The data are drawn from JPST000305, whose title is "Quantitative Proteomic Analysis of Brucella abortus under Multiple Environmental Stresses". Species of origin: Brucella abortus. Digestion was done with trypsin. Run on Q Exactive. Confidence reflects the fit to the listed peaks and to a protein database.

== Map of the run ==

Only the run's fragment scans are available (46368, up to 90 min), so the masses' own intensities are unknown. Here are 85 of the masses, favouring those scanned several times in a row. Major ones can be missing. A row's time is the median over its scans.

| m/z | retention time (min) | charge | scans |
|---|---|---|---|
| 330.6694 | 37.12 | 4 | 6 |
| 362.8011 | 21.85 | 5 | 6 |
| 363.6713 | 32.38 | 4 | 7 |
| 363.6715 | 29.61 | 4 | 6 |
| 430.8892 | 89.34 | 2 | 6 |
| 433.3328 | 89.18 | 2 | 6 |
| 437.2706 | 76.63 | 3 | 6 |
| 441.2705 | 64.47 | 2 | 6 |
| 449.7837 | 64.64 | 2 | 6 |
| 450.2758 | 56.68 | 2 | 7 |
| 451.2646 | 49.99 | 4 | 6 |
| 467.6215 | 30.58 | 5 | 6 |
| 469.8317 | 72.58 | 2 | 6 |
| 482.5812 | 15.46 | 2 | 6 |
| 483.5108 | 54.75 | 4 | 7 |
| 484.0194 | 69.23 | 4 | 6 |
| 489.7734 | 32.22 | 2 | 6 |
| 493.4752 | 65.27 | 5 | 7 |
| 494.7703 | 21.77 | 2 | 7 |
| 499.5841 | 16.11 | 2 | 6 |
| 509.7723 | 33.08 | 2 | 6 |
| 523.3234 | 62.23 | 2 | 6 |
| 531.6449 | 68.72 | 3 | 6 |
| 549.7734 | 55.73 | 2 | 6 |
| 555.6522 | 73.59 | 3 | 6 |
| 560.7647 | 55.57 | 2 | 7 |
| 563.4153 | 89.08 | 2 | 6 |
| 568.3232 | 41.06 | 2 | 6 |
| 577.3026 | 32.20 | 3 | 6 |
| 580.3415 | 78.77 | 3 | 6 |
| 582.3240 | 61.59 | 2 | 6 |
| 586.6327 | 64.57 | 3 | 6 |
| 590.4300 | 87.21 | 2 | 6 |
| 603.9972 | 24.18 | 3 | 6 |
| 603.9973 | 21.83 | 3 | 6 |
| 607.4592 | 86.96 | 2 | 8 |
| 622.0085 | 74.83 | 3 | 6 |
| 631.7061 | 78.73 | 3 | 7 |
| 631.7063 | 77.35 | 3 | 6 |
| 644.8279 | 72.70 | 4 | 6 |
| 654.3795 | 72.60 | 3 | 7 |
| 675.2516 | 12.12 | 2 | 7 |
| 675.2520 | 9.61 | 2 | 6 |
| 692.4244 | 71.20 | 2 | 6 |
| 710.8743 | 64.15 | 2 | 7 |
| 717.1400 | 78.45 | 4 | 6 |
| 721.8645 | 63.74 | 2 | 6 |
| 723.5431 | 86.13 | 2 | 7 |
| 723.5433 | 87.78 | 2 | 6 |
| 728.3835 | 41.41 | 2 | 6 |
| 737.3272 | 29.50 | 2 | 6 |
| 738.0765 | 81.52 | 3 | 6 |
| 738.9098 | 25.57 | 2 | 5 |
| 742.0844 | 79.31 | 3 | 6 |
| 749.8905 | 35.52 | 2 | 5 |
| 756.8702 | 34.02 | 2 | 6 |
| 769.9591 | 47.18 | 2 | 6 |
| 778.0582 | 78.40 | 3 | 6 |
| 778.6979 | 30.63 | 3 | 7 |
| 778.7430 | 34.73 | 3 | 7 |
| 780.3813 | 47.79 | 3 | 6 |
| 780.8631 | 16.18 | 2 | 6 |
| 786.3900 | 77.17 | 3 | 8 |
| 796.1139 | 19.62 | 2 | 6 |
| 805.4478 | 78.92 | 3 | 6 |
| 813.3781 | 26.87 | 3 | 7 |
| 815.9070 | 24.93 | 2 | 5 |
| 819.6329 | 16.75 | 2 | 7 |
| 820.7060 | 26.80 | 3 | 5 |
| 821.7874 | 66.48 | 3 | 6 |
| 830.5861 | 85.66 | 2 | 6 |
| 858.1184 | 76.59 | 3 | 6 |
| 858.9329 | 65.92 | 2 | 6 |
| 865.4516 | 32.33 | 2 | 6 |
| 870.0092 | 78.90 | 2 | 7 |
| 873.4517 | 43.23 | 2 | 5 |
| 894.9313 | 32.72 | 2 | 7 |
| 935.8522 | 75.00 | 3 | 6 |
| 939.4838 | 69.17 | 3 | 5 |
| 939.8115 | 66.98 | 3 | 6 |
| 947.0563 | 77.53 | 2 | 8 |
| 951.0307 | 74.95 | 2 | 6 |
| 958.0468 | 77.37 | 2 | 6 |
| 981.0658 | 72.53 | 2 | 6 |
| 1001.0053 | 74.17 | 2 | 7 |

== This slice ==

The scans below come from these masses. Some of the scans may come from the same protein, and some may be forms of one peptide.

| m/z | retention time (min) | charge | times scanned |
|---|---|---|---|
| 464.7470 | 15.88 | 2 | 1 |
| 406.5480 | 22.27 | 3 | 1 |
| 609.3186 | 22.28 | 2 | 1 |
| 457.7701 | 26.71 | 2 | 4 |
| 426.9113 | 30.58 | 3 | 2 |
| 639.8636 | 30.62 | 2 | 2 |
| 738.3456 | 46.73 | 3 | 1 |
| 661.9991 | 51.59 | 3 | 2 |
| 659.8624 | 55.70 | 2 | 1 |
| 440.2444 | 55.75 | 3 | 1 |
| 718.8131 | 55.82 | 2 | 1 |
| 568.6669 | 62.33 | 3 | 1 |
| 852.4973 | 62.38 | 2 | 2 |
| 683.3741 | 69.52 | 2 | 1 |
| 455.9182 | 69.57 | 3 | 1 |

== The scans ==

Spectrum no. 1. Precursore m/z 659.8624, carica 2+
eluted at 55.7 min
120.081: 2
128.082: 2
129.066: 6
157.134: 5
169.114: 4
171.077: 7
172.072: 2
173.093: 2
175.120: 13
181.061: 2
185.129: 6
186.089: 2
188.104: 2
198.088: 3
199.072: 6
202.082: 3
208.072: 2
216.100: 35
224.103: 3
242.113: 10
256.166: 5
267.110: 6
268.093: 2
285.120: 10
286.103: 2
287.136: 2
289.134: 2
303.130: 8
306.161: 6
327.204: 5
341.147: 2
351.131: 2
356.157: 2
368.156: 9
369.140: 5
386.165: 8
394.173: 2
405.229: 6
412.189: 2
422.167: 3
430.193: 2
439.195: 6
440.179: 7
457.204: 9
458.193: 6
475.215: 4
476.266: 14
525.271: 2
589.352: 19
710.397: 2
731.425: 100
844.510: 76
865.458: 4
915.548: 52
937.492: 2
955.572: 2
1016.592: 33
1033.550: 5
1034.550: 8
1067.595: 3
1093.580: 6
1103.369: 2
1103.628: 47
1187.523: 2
Marked peaks: 731.425 -> y7, 844.510 -> y8, 915.548 -> y9, 1103.628 -> y11, 216.100 -> b2, 1016.592 -> y10, 589.352 -> y5, 476.266 -> y4, 175.120 -> y1, 285.120 -> b3-H2O, 457.204 -> b5-H2O, 303.130 -> b3, 386.165 -> b4-H2O, 199.072 -> b2-NH3, 405.229 -> y3, 185.129 -> internal AI, 458.193 -> b5-NH3, 306.161 -> y2, 157.134 -> internal AI-CO, 327.204 -> internal AIAA, 256.166 -> internal AIA, 475.215 -> b5, 198.088 -> b2-H2O, 202.082 -> internal NS, 188.104 -> a2, 286.103 -> b3-NH3, 173.093 -> internal TA, 289.134 -> y2-NH3
Peptide call: TNSTAIAALAVMR, confident

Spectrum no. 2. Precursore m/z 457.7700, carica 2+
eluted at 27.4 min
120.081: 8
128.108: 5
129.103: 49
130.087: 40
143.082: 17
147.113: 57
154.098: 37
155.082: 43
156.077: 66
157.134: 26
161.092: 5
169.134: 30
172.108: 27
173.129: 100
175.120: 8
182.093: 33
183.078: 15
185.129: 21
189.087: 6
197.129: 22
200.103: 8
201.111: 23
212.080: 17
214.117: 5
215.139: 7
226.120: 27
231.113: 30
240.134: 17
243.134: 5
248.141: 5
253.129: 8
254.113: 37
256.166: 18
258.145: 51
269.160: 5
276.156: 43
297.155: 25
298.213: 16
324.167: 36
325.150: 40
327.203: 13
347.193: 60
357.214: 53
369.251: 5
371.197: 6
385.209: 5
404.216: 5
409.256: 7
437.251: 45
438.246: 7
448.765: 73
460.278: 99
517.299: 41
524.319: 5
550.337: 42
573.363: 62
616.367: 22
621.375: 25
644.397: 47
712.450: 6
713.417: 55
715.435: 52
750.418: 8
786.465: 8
Marked peaks: 460.278 -> y4, 448.765 -> parent-H2O(2+), 573.363 -> y5, 347.193 -> y3, 147.113 -> y1, 715.435 -> y7, 258.145 -> y2-H2O, 129.103 -> y1-H2O, 644.397 -> y6, 437.251 -> b5-H2O, 276.156 -> y2, 550.337 -> b6-H2O, 325.150 -> b4-NH3, 130.087 -> y1-NH3, 254.113 -> b3-NH3, 324.167 -> b4-H2O, 182.093 -> b2-H2O, 172.108 -> a2, 157.134 -> internal AI-CO, 621.375 -> b7-H2O, 185.129 -> internal AI, 256.166 -> internal AAI, 143.082 -> internal AA, 298.213 -> internal AIL, 183.078 -> b2-NH3, 327.203 -> internal AAAI, 200.103 -> b2, 253.129 -> b3-H2O, 750.418 -> b8-H2O, 369.251 -> internal AAIL, 214.117 -> internal AAA
Peptide call: QAAAILAEK, confident
Probably co-isolated: TVPVIQEK (2+), giving 404.216 -> y3, 517.299 -> y4, 616.367 -> y5, 713.417 -> y6

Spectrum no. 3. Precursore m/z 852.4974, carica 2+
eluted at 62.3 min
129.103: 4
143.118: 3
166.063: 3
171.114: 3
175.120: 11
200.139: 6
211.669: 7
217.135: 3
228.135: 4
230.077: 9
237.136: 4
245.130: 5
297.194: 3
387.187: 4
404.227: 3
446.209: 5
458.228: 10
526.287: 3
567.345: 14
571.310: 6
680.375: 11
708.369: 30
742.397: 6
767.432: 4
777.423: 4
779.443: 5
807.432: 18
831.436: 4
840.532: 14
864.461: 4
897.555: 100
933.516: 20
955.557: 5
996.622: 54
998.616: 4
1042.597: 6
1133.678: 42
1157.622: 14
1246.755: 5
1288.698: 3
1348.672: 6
Marked peaks: 897.555 -> y9, 996.622 -> y10, 1133.678 -> y11, 708.369 -> b7, 807.432 -> b8, 567.345 -> y11(2+), 840.532 -> y8, 680.375 -> a7, 175.120 -> y1, 458.228 -> b5, 571.310 -> b6, 779.443 -> a8, 1246.755 -> y12, 237.136 -> internal HV, 767.432 -> y15(2+), 864.461 -> b9, 387.187 -> b4, 404.227 -> y4, 171.114 -> b2, 143.118 -> a2
Peptide call: AVTDALHVGPILLGATR, confident

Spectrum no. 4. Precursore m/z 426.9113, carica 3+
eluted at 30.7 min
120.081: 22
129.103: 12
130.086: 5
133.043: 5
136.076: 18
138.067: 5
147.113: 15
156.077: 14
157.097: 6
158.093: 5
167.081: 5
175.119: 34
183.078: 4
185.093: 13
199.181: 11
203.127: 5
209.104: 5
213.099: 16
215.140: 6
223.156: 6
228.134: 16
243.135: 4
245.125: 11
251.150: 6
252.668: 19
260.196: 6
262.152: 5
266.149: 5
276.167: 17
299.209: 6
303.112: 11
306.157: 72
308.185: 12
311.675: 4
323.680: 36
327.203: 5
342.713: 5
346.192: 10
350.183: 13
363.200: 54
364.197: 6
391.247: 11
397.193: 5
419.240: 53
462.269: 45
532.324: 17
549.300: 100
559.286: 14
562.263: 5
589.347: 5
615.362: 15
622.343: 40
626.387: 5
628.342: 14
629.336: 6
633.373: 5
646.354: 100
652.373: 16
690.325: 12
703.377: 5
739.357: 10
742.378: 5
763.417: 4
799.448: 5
Marked peaks: 549.300 -> y5, 646.354 -> y6, 306.157 -> b3, 363.200 -> y3, 419.240 -> b4, 462.269 -> y4, 323.680 -> y6(2+), 175.119 -> y1, 532.324 -> b5, 615.362 -> b6-H2O, 628.342 -> y6-H2O, 185.093 -> internal PS, 308.185 -> b6-H2O(2+), 391.247 -> a4, 245.125 -> y2-NH3, 215.140 -> internal LT, 223.156 -> internal HI-CO, 157.097 -> internal PS-CO, 251.150 -> internal HI, 633.373 -> b6, 262.152 -> y2, 266.149 -> y5-H2O(2+), 167.081 -> internal PS-H2O, 799.448 -> b8-H2O, 209.104 -> internal AH, 158.093 -> y1-NH3
Peptide call: PAHILTPSVTSR, confident

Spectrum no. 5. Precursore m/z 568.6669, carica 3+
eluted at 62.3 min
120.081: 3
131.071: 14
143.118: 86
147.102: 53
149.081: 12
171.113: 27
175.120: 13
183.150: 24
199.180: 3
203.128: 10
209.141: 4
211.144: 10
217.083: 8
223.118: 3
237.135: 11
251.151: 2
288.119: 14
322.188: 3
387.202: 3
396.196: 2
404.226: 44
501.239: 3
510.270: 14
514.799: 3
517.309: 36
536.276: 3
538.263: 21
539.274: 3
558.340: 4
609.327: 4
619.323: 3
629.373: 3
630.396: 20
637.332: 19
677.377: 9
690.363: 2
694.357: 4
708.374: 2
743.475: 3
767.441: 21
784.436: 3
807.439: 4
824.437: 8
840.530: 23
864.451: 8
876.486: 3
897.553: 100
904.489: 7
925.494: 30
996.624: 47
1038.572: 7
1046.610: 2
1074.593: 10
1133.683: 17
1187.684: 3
The same neutral mass as scan 3, in a different charge state and at about the same time. Shared peaks include scan 3's b9, y1, y4, y8, y9, y10, y11 and y15(2+).
Marked peaks: 897.553 -> y9, 143.118 -> a2, 996.624 -> y10, 404.226 -> y4, 517.309 -> y5, 171.113 -> b2, 183.150 -> internal PI-CO, 840.530 -> y8, 767.441 -> y15(2+), 630.396 -> y6, 1133.683 -> y11, 288.119 -> internal TDA, 175.120 -> y1, 237.135 -> internal HV, 211.144 -> internal PI, 1074.593 -> b11, 864.451 -> b9, 217.083 -> internal TD, 807.439 -> b8, 558.340 -> y11-H2O(2+), 209.141 -> internal HV-CO, 743.475 -> y7, 322.188 -> internal ALH, 1187.684 -> b12, 387.202 -> y4-NH3, 251.151 -> internal LH, 708.374 -> b7, 690.363 -> b7-H2O
Peptide call: AVTDALHVGPILLGATR, confident

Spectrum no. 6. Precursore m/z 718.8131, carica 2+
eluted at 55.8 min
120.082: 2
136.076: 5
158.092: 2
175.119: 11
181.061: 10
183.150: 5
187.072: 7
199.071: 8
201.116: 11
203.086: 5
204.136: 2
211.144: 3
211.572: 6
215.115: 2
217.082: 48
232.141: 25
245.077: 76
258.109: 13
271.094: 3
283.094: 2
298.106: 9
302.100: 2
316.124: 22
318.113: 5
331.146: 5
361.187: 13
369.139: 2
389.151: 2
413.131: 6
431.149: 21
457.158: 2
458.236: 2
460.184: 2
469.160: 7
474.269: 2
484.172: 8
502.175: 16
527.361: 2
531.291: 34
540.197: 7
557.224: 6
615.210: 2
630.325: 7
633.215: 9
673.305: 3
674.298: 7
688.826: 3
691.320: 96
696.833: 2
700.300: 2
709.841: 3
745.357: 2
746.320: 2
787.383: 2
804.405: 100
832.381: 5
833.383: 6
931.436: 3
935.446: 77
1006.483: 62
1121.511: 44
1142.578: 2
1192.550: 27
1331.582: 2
Marked peaks: 804.405 -> y7, 691.320 -> y6, 935.446 -> y8, 245.077 -> b2, 1006.483 -> y9, 217.082 -> a2, 1121.511 -> y10, 531.291 -> y5, 1192.550 -> y11, 232.141 -> y2, 502.175 -> b5, 258.109 -> internal ADA, 361.187 -> y3, 175.119 -> y1, 633.215 -> b6, 298.106 -> b3-H2O, 484.172 -> b5-H2O, 674.298 -> y6-NH3, 187.072 -> internal AD, 413.131 -> b4-H2O, 203.086 -> internal AM, 318.113 -> internal DAM, 331.146 -> internal IC[Carbamidomethyl]G, 673.305 -> y6-H2O, 158.092 -> y1-NH3, 389.151 -> internal ADAM, 460.184 -> internal C[Carbamidomethyl]GLE, 615.210 -> b6-H2O, 787.383 -> y7-NH3, 215.115 -> y2-NH3, 474.269 -> y4
Peptide call: DEADAMIC[Carbamidomethyl]GLEGR, confident

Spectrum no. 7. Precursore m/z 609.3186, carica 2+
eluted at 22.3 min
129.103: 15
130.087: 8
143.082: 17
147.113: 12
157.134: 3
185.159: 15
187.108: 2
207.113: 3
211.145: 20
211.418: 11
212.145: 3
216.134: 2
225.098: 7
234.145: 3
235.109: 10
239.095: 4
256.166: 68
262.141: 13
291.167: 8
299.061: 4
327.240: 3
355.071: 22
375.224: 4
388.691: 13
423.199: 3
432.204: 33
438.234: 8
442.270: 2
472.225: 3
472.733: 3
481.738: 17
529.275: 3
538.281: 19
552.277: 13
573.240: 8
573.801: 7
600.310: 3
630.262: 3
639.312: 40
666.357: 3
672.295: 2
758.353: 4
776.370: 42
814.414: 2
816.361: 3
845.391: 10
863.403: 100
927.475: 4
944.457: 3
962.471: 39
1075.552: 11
Marked peaks: 863.403 -> y8, 256.166 -> b3, 776.370 -> y7, 639.312 -> y6, 962.471 -> y9, 432.204 -> y8(2+), 538.281 -> y10(2+), 143.082 -> b2, 481.738 -> y9(2+), 129.103 -> y1-H2O, 388.691 -> y7(2+), 552.277 -> y5, 147.113 -> y1, 1075.552 -> y10, 845.391 -> y8-H2O, 130.087 -> y1-NH3, 438.234 -> y4, 291.167 -> y3, 225.098 -> internal SH, 573.801 -> y11(2+), 927.475 -> b9, 758.353 -> y7-H2O, 944.457 -> y9-H2O, 423.199 -> y8-H2O(2+), 666.357 -> b7, 529.275 -> y10-H2O(2+), 234.145 -> y2, 472.733 -> y9-H2O(2+), 600.310 -> parent-H2O(2+), 216.134 -> y2-H2O, 187.108 -> internal VS, 442.270 -> b5
Peptide call: AALVSHSNFGSK, confident

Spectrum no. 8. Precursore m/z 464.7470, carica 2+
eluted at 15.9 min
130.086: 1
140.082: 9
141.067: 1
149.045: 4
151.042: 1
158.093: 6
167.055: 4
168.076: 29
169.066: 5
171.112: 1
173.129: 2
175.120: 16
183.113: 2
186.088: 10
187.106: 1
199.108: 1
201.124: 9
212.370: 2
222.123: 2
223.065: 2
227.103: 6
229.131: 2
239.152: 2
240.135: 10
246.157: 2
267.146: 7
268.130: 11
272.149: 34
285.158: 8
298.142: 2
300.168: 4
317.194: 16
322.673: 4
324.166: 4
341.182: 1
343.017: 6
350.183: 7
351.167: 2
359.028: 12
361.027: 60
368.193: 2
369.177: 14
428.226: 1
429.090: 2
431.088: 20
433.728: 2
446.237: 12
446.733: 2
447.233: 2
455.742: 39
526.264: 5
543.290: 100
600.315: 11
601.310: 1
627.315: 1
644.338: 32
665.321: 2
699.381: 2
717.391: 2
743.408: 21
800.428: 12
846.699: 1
Marked peaks: 543.290 -> y5, 455.742 -> parent-H2O(2+), 272.149 -> y5(2+), 644.338 -> y6, 168.076 -> b2-H2O, 743.408 -> y7, 175.120 -> y1, 317.194 -> y3, 369.177 -> b4-NH3, 446.237 -> y4, 800.428 -> y8, 268.130 -> b3-NH3, 186.088 -> b2, 201.124 -> internal VT, 285.158 -> b3, 267.146 -> b3-H2O, 227.103 -> internal PE, 158.093 -> a2, 526.264 -> y5-NH3, 322.673 -> y6(2+), 300.168 -> y3-NH3, 368.193 -> b4-H2O, 298.142 -> internal PEA, 173.129 -> internal VT-CO, 246.157 -> y2, 229.131 -> y2-NH3, 183.113 -> internal VT-H2O, 665.321 -> b7-H2O, 428.226 -> y4-H2O, 627.315 -> y6-NH3, 171.112 -> internal TP-CO, 199.108 -> internal TP
Peptide call: QGVTPEAAR, confident

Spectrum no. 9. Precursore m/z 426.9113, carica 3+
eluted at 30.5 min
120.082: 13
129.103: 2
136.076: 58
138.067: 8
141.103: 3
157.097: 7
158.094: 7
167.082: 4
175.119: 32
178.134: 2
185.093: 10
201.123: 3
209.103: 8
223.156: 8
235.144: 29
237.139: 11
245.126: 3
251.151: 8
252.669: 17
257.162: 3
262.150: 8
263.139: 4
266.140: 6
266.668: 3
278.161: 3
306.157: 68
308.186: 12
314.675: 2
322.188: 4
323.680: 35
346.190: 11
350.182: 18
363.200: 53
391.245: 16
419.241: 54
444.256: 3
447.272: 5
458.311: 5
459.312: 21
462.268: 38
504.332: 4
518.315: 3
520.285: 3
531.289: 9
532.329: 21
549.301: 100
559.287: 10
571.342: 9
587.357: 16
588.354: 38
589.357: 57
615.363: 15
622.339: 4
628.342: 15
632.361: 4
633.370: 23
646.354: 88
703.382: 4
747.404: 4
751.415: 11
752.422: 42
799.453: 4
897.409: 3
Same precursor as scan 4 and at about the same time. Recurring here: that scan's b6, y1, y2, y3, y4, y5, y6 and y6(2+).
Marked peaks: 549.301 -> y5, 646.354 -> y6, 306.157 -> b3, 419.241 -> b4, 363.200 -> y3, 462.268 -> y4, 323.680 -> y6(2+), 175.119 -> y1, 633.370 -> b6, 532.329 -> b5, 391.245 -> a4, 628.342 -> y6-H2O, 615.363 -> b6-H2O, 308.186 -> b6-H2O(2+), 185.093 -> internal PS, 531.289 -> y5-H2O, 223.156 -> internal HI-CO, 209.103 -> internal AH, 251.151 -> internal HI, 262.150 -> y2, 157.097 -> internal PS-CO, 158.094 -> y1-NH3, 167.082 -> internal PS-H2O, 322.188 -> internal AHI, 799.453 -> b8-H2O, 504.332 -> a5, 747.404 -> y7, 266.668 -> b5(2+), 245.126 -> y2-NH3, 201.123 -> internal VT, 444.256 -> y4-H2O, 278.161 -> a3, 141.103 -> a2, 314.675 -> y6-H2O(2+)
Peptide call: PAHILTPSVTSR, confident

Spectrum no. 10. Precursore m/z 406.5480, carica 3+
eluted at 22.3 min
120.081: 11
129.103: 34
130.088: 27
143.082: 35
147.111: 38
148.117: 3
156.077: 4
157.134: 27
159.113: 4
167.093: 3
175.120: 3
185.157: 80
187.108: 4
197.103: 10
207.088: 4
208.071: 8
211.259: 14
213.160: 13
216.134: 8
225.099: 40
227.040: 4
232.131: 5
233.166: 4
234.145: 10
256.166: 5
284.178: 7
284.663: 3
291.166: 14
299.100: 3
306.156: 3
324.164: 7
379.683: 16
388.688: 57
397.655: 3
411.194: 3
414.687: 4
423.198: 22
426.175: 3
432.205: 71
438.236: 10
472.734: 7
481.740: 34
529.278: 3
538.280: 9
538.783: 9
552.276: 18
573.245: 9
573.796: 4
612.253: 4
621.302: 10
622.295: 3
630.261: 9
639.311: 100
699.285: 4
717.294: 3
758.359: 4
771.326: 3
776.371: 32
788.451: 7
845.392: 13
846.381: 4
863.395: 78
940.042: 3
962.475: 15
Same neutral mass as scan 7, at another charge and at about the same time. Recurring here: scan 7's y7, y7(2+), y8, y8(2+), y9, y9(2+), y10(2+) and y11(2+).
Marked peaks: 639.311 -> y6, 863.395 -> y8, 432.205 -> y8(2+), 388.688 -> y7(2+), 225.099 -> internal SH, 147.111 -> y1, 143.082 -> b2, 481.740 -> y9(2+), 129.103 -> y1-H2O, 776.371 -> y7, 130.088 -> y1-NH3, 423.198 -> y8-H2O(2+), 552.276 -> y5, 379.683 -> y7-H2O(2+), 962.475 -> y9, 291.166 -> y3, 213.160 -> internal LV, 845.392 -> y8-H2O, 120.081 -> imm(F), 438.236 -> y4, 197.103 -> internal SH-CO, 234.145 -> y2, 621.302 -> y6-H2O, 538.783 -> y10(2+) 13C, 538.280 -> y10(2+), 216.134 -> y2-H2O, 324.164 -> internal VSH, 472.734 -> y9-H2O(2+), 256.166 -> b3, 573.796 -> y11(2+), 207.088 -> internal SH-H2O, 758.359 -> y7-H2O, 187.108 -> internal VS, 159.113 -> internal VS-CO, 846.381 -> y8-NH3, 426.175 -> internal SHSN, 306.156 -> internal VSH-H2O, 529.278 -> y10-H2O(2+)
Peptide call: AALVSHSNFGSK, confident

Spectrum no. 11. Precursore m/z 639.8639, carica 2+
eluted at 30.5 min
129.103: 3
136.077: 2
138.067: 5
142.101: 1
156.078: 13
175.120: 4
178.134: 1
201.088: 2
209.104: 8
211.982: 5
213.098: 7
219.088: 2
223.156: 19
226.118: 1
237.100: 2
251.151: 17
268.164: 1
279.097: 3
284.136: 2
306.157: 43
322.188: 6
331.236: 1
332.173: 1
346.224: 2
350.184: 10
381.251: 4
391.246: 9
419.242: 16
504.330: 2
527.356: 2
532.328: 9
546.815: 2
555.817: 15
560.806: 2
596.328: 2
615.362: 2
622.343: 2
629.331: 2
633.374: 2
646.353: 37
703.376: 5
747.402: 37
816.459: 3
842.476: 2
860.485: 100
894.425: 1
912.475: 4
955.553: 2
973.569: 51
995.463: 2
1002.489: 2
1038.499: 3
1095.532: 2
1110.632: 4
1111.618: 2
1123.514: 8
Same neutral mass as scan 4, at another charge and at about the same time. The peaks in common include that scan's b3, b4, b5, b6, y1 and y6.
Marked peaks: 860.485 -> y8, 973.569 -> y9, 306.157 -> b3, 646.353 -> y6, 747.402 -> y7, 223.156 -> internal HI-CO, 251.151 -> internal HI, 419.242 -> b4, 555.817 -> y10(2+), 391.246 -> a4, 532.328 -> b5, 209.104 -> internal AH, 322.188 -> internal AHI, 1110.632 -> y10, 175.120 -> y1, 633.374 -> b6, 546.815 -> y10-H2O(2+), 842.476 -> y8-H2O, 504.330 -> a5, 615.362 -> b6-H2O, 629.331 -> y6-NH3, 955.553 -> y9-H2O
Peptide call: PAHILTPSVTSR, confident

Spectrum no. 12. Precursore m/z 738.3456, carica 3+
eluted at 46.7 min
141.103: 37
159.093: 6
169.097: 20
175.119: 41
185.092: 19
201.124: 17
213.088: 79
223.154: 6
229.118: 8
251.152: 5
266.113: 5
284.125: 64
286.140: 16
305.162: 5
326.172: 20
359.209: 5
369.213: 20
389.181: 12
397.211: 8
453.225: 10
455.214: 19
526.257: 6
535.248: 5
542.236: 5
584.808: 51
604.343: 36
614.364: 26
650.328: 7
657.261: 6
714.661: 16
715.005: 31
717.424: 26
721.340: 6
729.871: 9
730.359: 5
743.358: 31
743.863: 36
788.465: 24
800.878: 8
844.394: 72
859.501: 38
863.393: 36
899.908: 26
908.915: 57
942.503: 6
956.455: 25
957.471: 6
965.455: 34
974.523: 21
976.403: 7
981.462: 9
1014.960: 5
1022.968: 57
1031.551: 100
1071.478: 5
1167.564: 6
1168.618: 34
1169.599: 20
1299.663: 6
Marked peaks: 1031.551 -> y10, 213.088 -> internal PD, 844.394 -> y16(2+), 284.125 -> b3, 908.915 -> y17(2+), 1022.968 -> y19(2+), 584.808 -> y11(2+), 175.119 -> y1, 859.501 -> y8, 141.103 -> a2, 604.343 -> y5, 743.863 -> y14(2+) 13C, 965.455 -> y18(2+), 1168.618 -> y11, 743.358 -> y14(2+), 717.424 -> y6, 899.908 -> y17-H2O(2+), 956.455 -> y18-H2O(2+), 788.465 -> y7, 974.523 -> y9, 369.213 -> a4, 326.172 -> internal PDL, 169.097 -> b2, 455.214 -> internal PDLE, 185.092 -> internal PD-CO, 201.124 -> internal LS, 714.661 -> y20(3+), 800.878 -> y15(2+), 229.118 -> internal DL, 397.211 -> b4, 650.328 -> y12(2+), 1299.663 -> y12, 526.257 -> b5, 1071.478 -> y20(2+), 266.113 -> b3-H2O
Peptide call: APDLESDGEMHGDAALSQTLR, confident

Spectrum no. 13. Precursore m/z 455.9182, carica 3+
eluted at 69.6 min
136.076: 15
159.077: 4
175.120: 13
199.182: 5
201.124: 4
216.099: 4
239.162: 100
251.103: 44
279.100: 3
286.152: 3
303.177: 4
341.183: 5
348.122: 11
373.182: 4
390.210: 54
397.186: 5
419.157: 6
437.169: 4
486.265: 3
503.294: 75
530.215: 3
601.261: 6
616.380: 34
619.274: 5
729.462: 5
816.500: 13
Marked peaks: 503.294 -> y4, 390.210 -> y3, 251.103 -> a2, 616.380 -> y5, 136.076 -> imm(Y), 816.500 -> y7, 175.120 -> y1, 348.122 -> b3-H2O, 419.157 -> b4-H2O, 729.462 -> y6, 619.274 -> b6-H2O, 216.099 -> internal SQ, 201.124 -> internal LS, 373.182 -> y3-NH3, 159.077 -> internal SA, 303.177 -> y2, 437.169 -> b4, 279.100 -> b2, 286.152 -> y2-NH3, 486.265 -> y4-NH3
Peptide call: DYSALSLLISQR, confident

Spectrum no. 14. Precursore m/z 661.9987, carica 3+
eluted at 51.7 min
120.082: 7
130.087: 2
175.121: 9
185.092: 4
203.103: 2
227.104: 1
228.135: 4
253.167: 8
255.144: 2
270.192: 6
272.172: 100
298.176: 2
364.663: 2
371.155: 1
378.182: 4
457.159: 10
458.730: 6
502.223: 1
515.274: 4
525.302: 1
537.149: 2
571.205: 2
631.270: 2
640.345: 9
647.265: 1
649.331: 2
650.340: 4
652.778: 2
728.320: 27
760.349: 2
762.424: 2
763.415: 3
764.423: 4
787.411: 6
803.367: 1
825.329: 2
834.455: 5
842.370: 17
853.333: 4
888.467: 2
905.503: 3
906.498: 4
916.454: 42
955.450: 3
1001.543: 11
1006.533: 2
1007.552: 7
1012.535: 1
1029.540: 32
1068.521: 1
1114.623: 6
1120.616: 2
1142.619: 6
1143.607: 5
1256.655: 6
Marked peaks: 272.172 -> y2, 916.454 -> b8, 1029.540 -> b9, 728.320 -> y6, 842.370 -> y7, 1001.543 -> a9, 457.159 -> internal PEDD, 175.121 -> y1, 640.345 -> b6, 253.167 -> b2-NH3, 120.082 -> imm(F), 1142.619 -> b10, 787.411 -> b7, 458.730 -> b8(2+), 1114.623 -> a10, 270.192 -> b2, 1256.655 -> b11, 515.274 -> b9(2+), 228.135 -> internal IN, 955.450 -> y8, 255.144 -> y2-NH3, 825.329 -> y7-NH3, 631.270 -> y5, 364.663 -> y6(2+), 502.223 -> y4, 1068.521 -> y9, 647.265 -> internal PGTDFE, 227.104 -> internal PE, 371.155 -> internal PGTD
Peptide call: IRPGTDFELINPEDDPR, confident

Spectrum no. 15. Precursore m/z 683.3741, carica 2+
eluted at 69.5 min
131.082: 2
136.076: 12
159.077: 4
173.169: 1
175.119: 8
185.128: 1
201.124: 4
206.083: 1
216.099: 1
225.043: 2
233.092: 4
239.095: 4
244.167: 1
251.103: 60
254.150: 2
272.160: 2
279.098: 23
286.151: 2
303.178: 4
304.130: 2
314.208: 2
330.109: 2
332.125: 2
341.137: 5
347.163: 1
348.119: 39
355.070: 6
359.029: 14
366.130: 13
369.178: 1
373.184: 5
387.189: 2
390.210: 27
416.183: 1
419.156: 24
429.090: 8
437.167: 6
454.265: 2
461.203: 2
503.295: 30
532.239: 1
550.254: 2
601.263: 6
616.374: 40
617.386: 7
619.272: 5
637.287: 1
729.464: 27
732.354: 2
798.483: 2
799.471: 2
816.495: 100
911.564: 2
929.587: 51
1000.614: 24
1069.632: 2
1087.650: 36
Same neutral mass as scan 13, at another charge and at about the same time. Shared peaks include scan 13's b4, y1, y2, y3, y4, y5, y6 and y7.
Marked peaks: 816.495 -> y7, 251.103 -> a2, 929.587 -> y8, 616.374 -> y5, 348.119 -> b3-H2O, 1087.650 -> y10, 503.295 -> y4, 729.464 -> y6, 390.210 -> y3, 1000.614 -> y9, 419.156 -> b4-H2O, 279.098 -> b2, 366.130 -> b3, 136.076 -> imm(Y), 175.119 -> y1, 437.167 -> b4, 373.184 -> y3-NH3, 619.272 -> b6-H2O, 201.124 -> internal LS, 303.178 -> y2, 159.077 -> internal SA, 732.354 -> b7-H2O, 272.160 -> internal SAL, 314.208 -> internal LSL, 550.254 -> b5, 798.483 -> y7-H2O, 131.082 -> internal SA-CO, 799.471 -> y7-NH3, 911.564 -> y8-H2O, 254.150 -> internal SAL-H2O, 1069.632 -> y10-H2O, 286.151 -> y2-NH3, 216.099 -> internal SQ, 637.287 -> b6, 532.239 -> b5-H2O, 185.128 -> internal AL
Peptide call: DYSALSLLISQR, confident

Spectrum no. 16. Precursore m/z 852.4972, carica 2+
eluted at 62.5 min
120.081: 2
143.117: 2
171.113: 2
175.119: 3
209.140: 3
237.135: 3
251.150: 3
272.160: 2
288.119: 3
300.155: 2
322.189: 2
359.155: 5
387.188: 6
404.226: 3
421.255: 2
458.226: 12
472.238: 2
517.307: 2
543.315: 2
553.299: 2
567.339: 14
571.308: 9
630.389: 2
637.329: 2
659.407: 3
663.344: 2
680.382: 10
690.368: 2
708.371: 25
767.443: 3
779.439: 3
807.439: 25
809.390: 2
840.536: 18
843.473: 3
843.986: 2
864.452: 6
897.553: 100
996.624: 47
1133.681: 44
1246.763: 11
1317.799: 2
Same precursor as scan 3 and at about the same time. Recurring here: scan 3's y4, y8, y9, y10, y11, y11(2+), y12 and y15(2+).
Marked peaks: 897.553 -> y9, 996.624 -> y10, 1133.681 -> y11, 807.439 -> b8, 708.371 -> b7, 840.536 -> y8, 567.339 -> y11(2+), 458.226 -> b5, 1246.763 -> y12, 571.308 -> b6, 864.452 -> b9, 387.188 -> b4, 237.135 -> internal HV, 209.140 -> internal HV-CO, 767.443 -> y15(2+), 251.150 -> internal LH, 659.407 -> y13(2+), 404.226 -> y4, 288.119 -> internal TDA, 779.439 -> a8, 175.119 -> y1, 543.315 -> a6, 322.189 -> internal ALH, 630.389 -> y6, 143.117 -> a2, 553.299 -> b6-H2O, 171.113 -> b2, 843.986 -> parent-NH3(2+), 1317.799 -> y13, 690.368 -> b7-H2O, 300.155 -> internal DAL, 517.307 -> y5, 272.160 -> b3, 421.255 -> internal ALHV
Peptide call: AVTDALHVGPILLGATR, confident

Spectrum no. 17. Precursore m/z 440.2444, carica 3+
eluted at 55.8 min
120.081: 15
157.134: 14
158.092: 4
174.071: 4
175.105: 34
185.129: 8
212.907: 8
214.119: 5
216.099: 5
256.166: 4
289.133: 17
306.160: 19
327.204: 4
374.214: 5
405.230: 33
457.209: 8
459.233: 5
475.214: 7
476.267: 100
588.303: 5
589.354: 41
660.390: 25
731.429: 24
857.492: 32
The same neutral mass as scan 1, in a different charge state and at about the same time. Recurring here: that scan's b2, b5, y2, y3, y4, y5 and y7.
Marked peaks: 476.267 -> y4, 589.354 -> y5, 405.230 -> y3, 660.390 -> y6, 731.429 -> y7, 306.160 -> y2, 289.133 -> y2-NH3, 157.134 -> internal AI-CO, 457.209 -> b5-H2O, 185.129 -> internal AI, 475.214 -> b5, 216.099 -> b2, 588.303 -> b6, 327.204 -> internal AIAA, 256.166 -> internal AIA, 158.092 -> y1-NH3
Peptide call: TNSTAIAALAVMR, confident

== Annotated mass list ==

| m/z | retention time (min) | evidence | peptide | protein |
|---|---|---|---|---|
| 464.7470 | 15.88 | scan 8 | QGVTPEAAR | maeB |
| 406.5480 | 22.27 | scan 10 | AALVSHSNFGSK | maeB |
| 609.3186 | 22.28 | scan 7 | AALVSHSNFGSK | maeB |
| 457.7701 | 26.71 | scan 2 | QAAAILAEK | maeB |
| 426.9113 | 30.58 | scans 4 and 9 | PAHILTPSVTSR | maeB |
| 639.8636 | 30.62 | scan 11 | PAHILTPSVTSR | maeB |
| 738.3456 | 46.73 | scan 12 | APDLESDGEMHGDAALSQTLR | maeB |
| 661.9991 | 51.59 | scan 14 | IRPGTDFELINPEDDPR | maeB |
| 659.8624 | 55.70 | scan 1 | TNSTAIAALAVMR | maeB |
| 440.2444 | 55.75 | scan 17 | TNSTAIAALAVMR | maeB |
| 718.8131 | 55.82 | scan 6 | DEADAMIC[Carbamidomethyl]GLEGR | maeB |
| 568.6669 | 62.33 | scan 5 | AVTDALHVGPILLGATR | maeB |
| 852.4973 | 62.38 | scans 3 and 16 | AVTDALHVGPILLGATR | maeB |
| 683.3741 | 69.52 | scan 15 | DYSALSLLISQR | maeB |
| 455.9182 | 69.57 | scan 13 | DYSALSLLISQR | maeB |

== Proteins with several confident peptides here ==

- Scans 1, 2, 3, 4, 5, 6, 7, 8, 9, 10, 11, 12, 13, 14, 15, 16 and 17: 10 peptides of MaeB, NADP-dependent malic enzyme (maeB, Q57DB2). These scans cover residues 500-516, 531-539, 544-569, 589-600, 639-650, 660-689 and 722-750 of its 774 residues.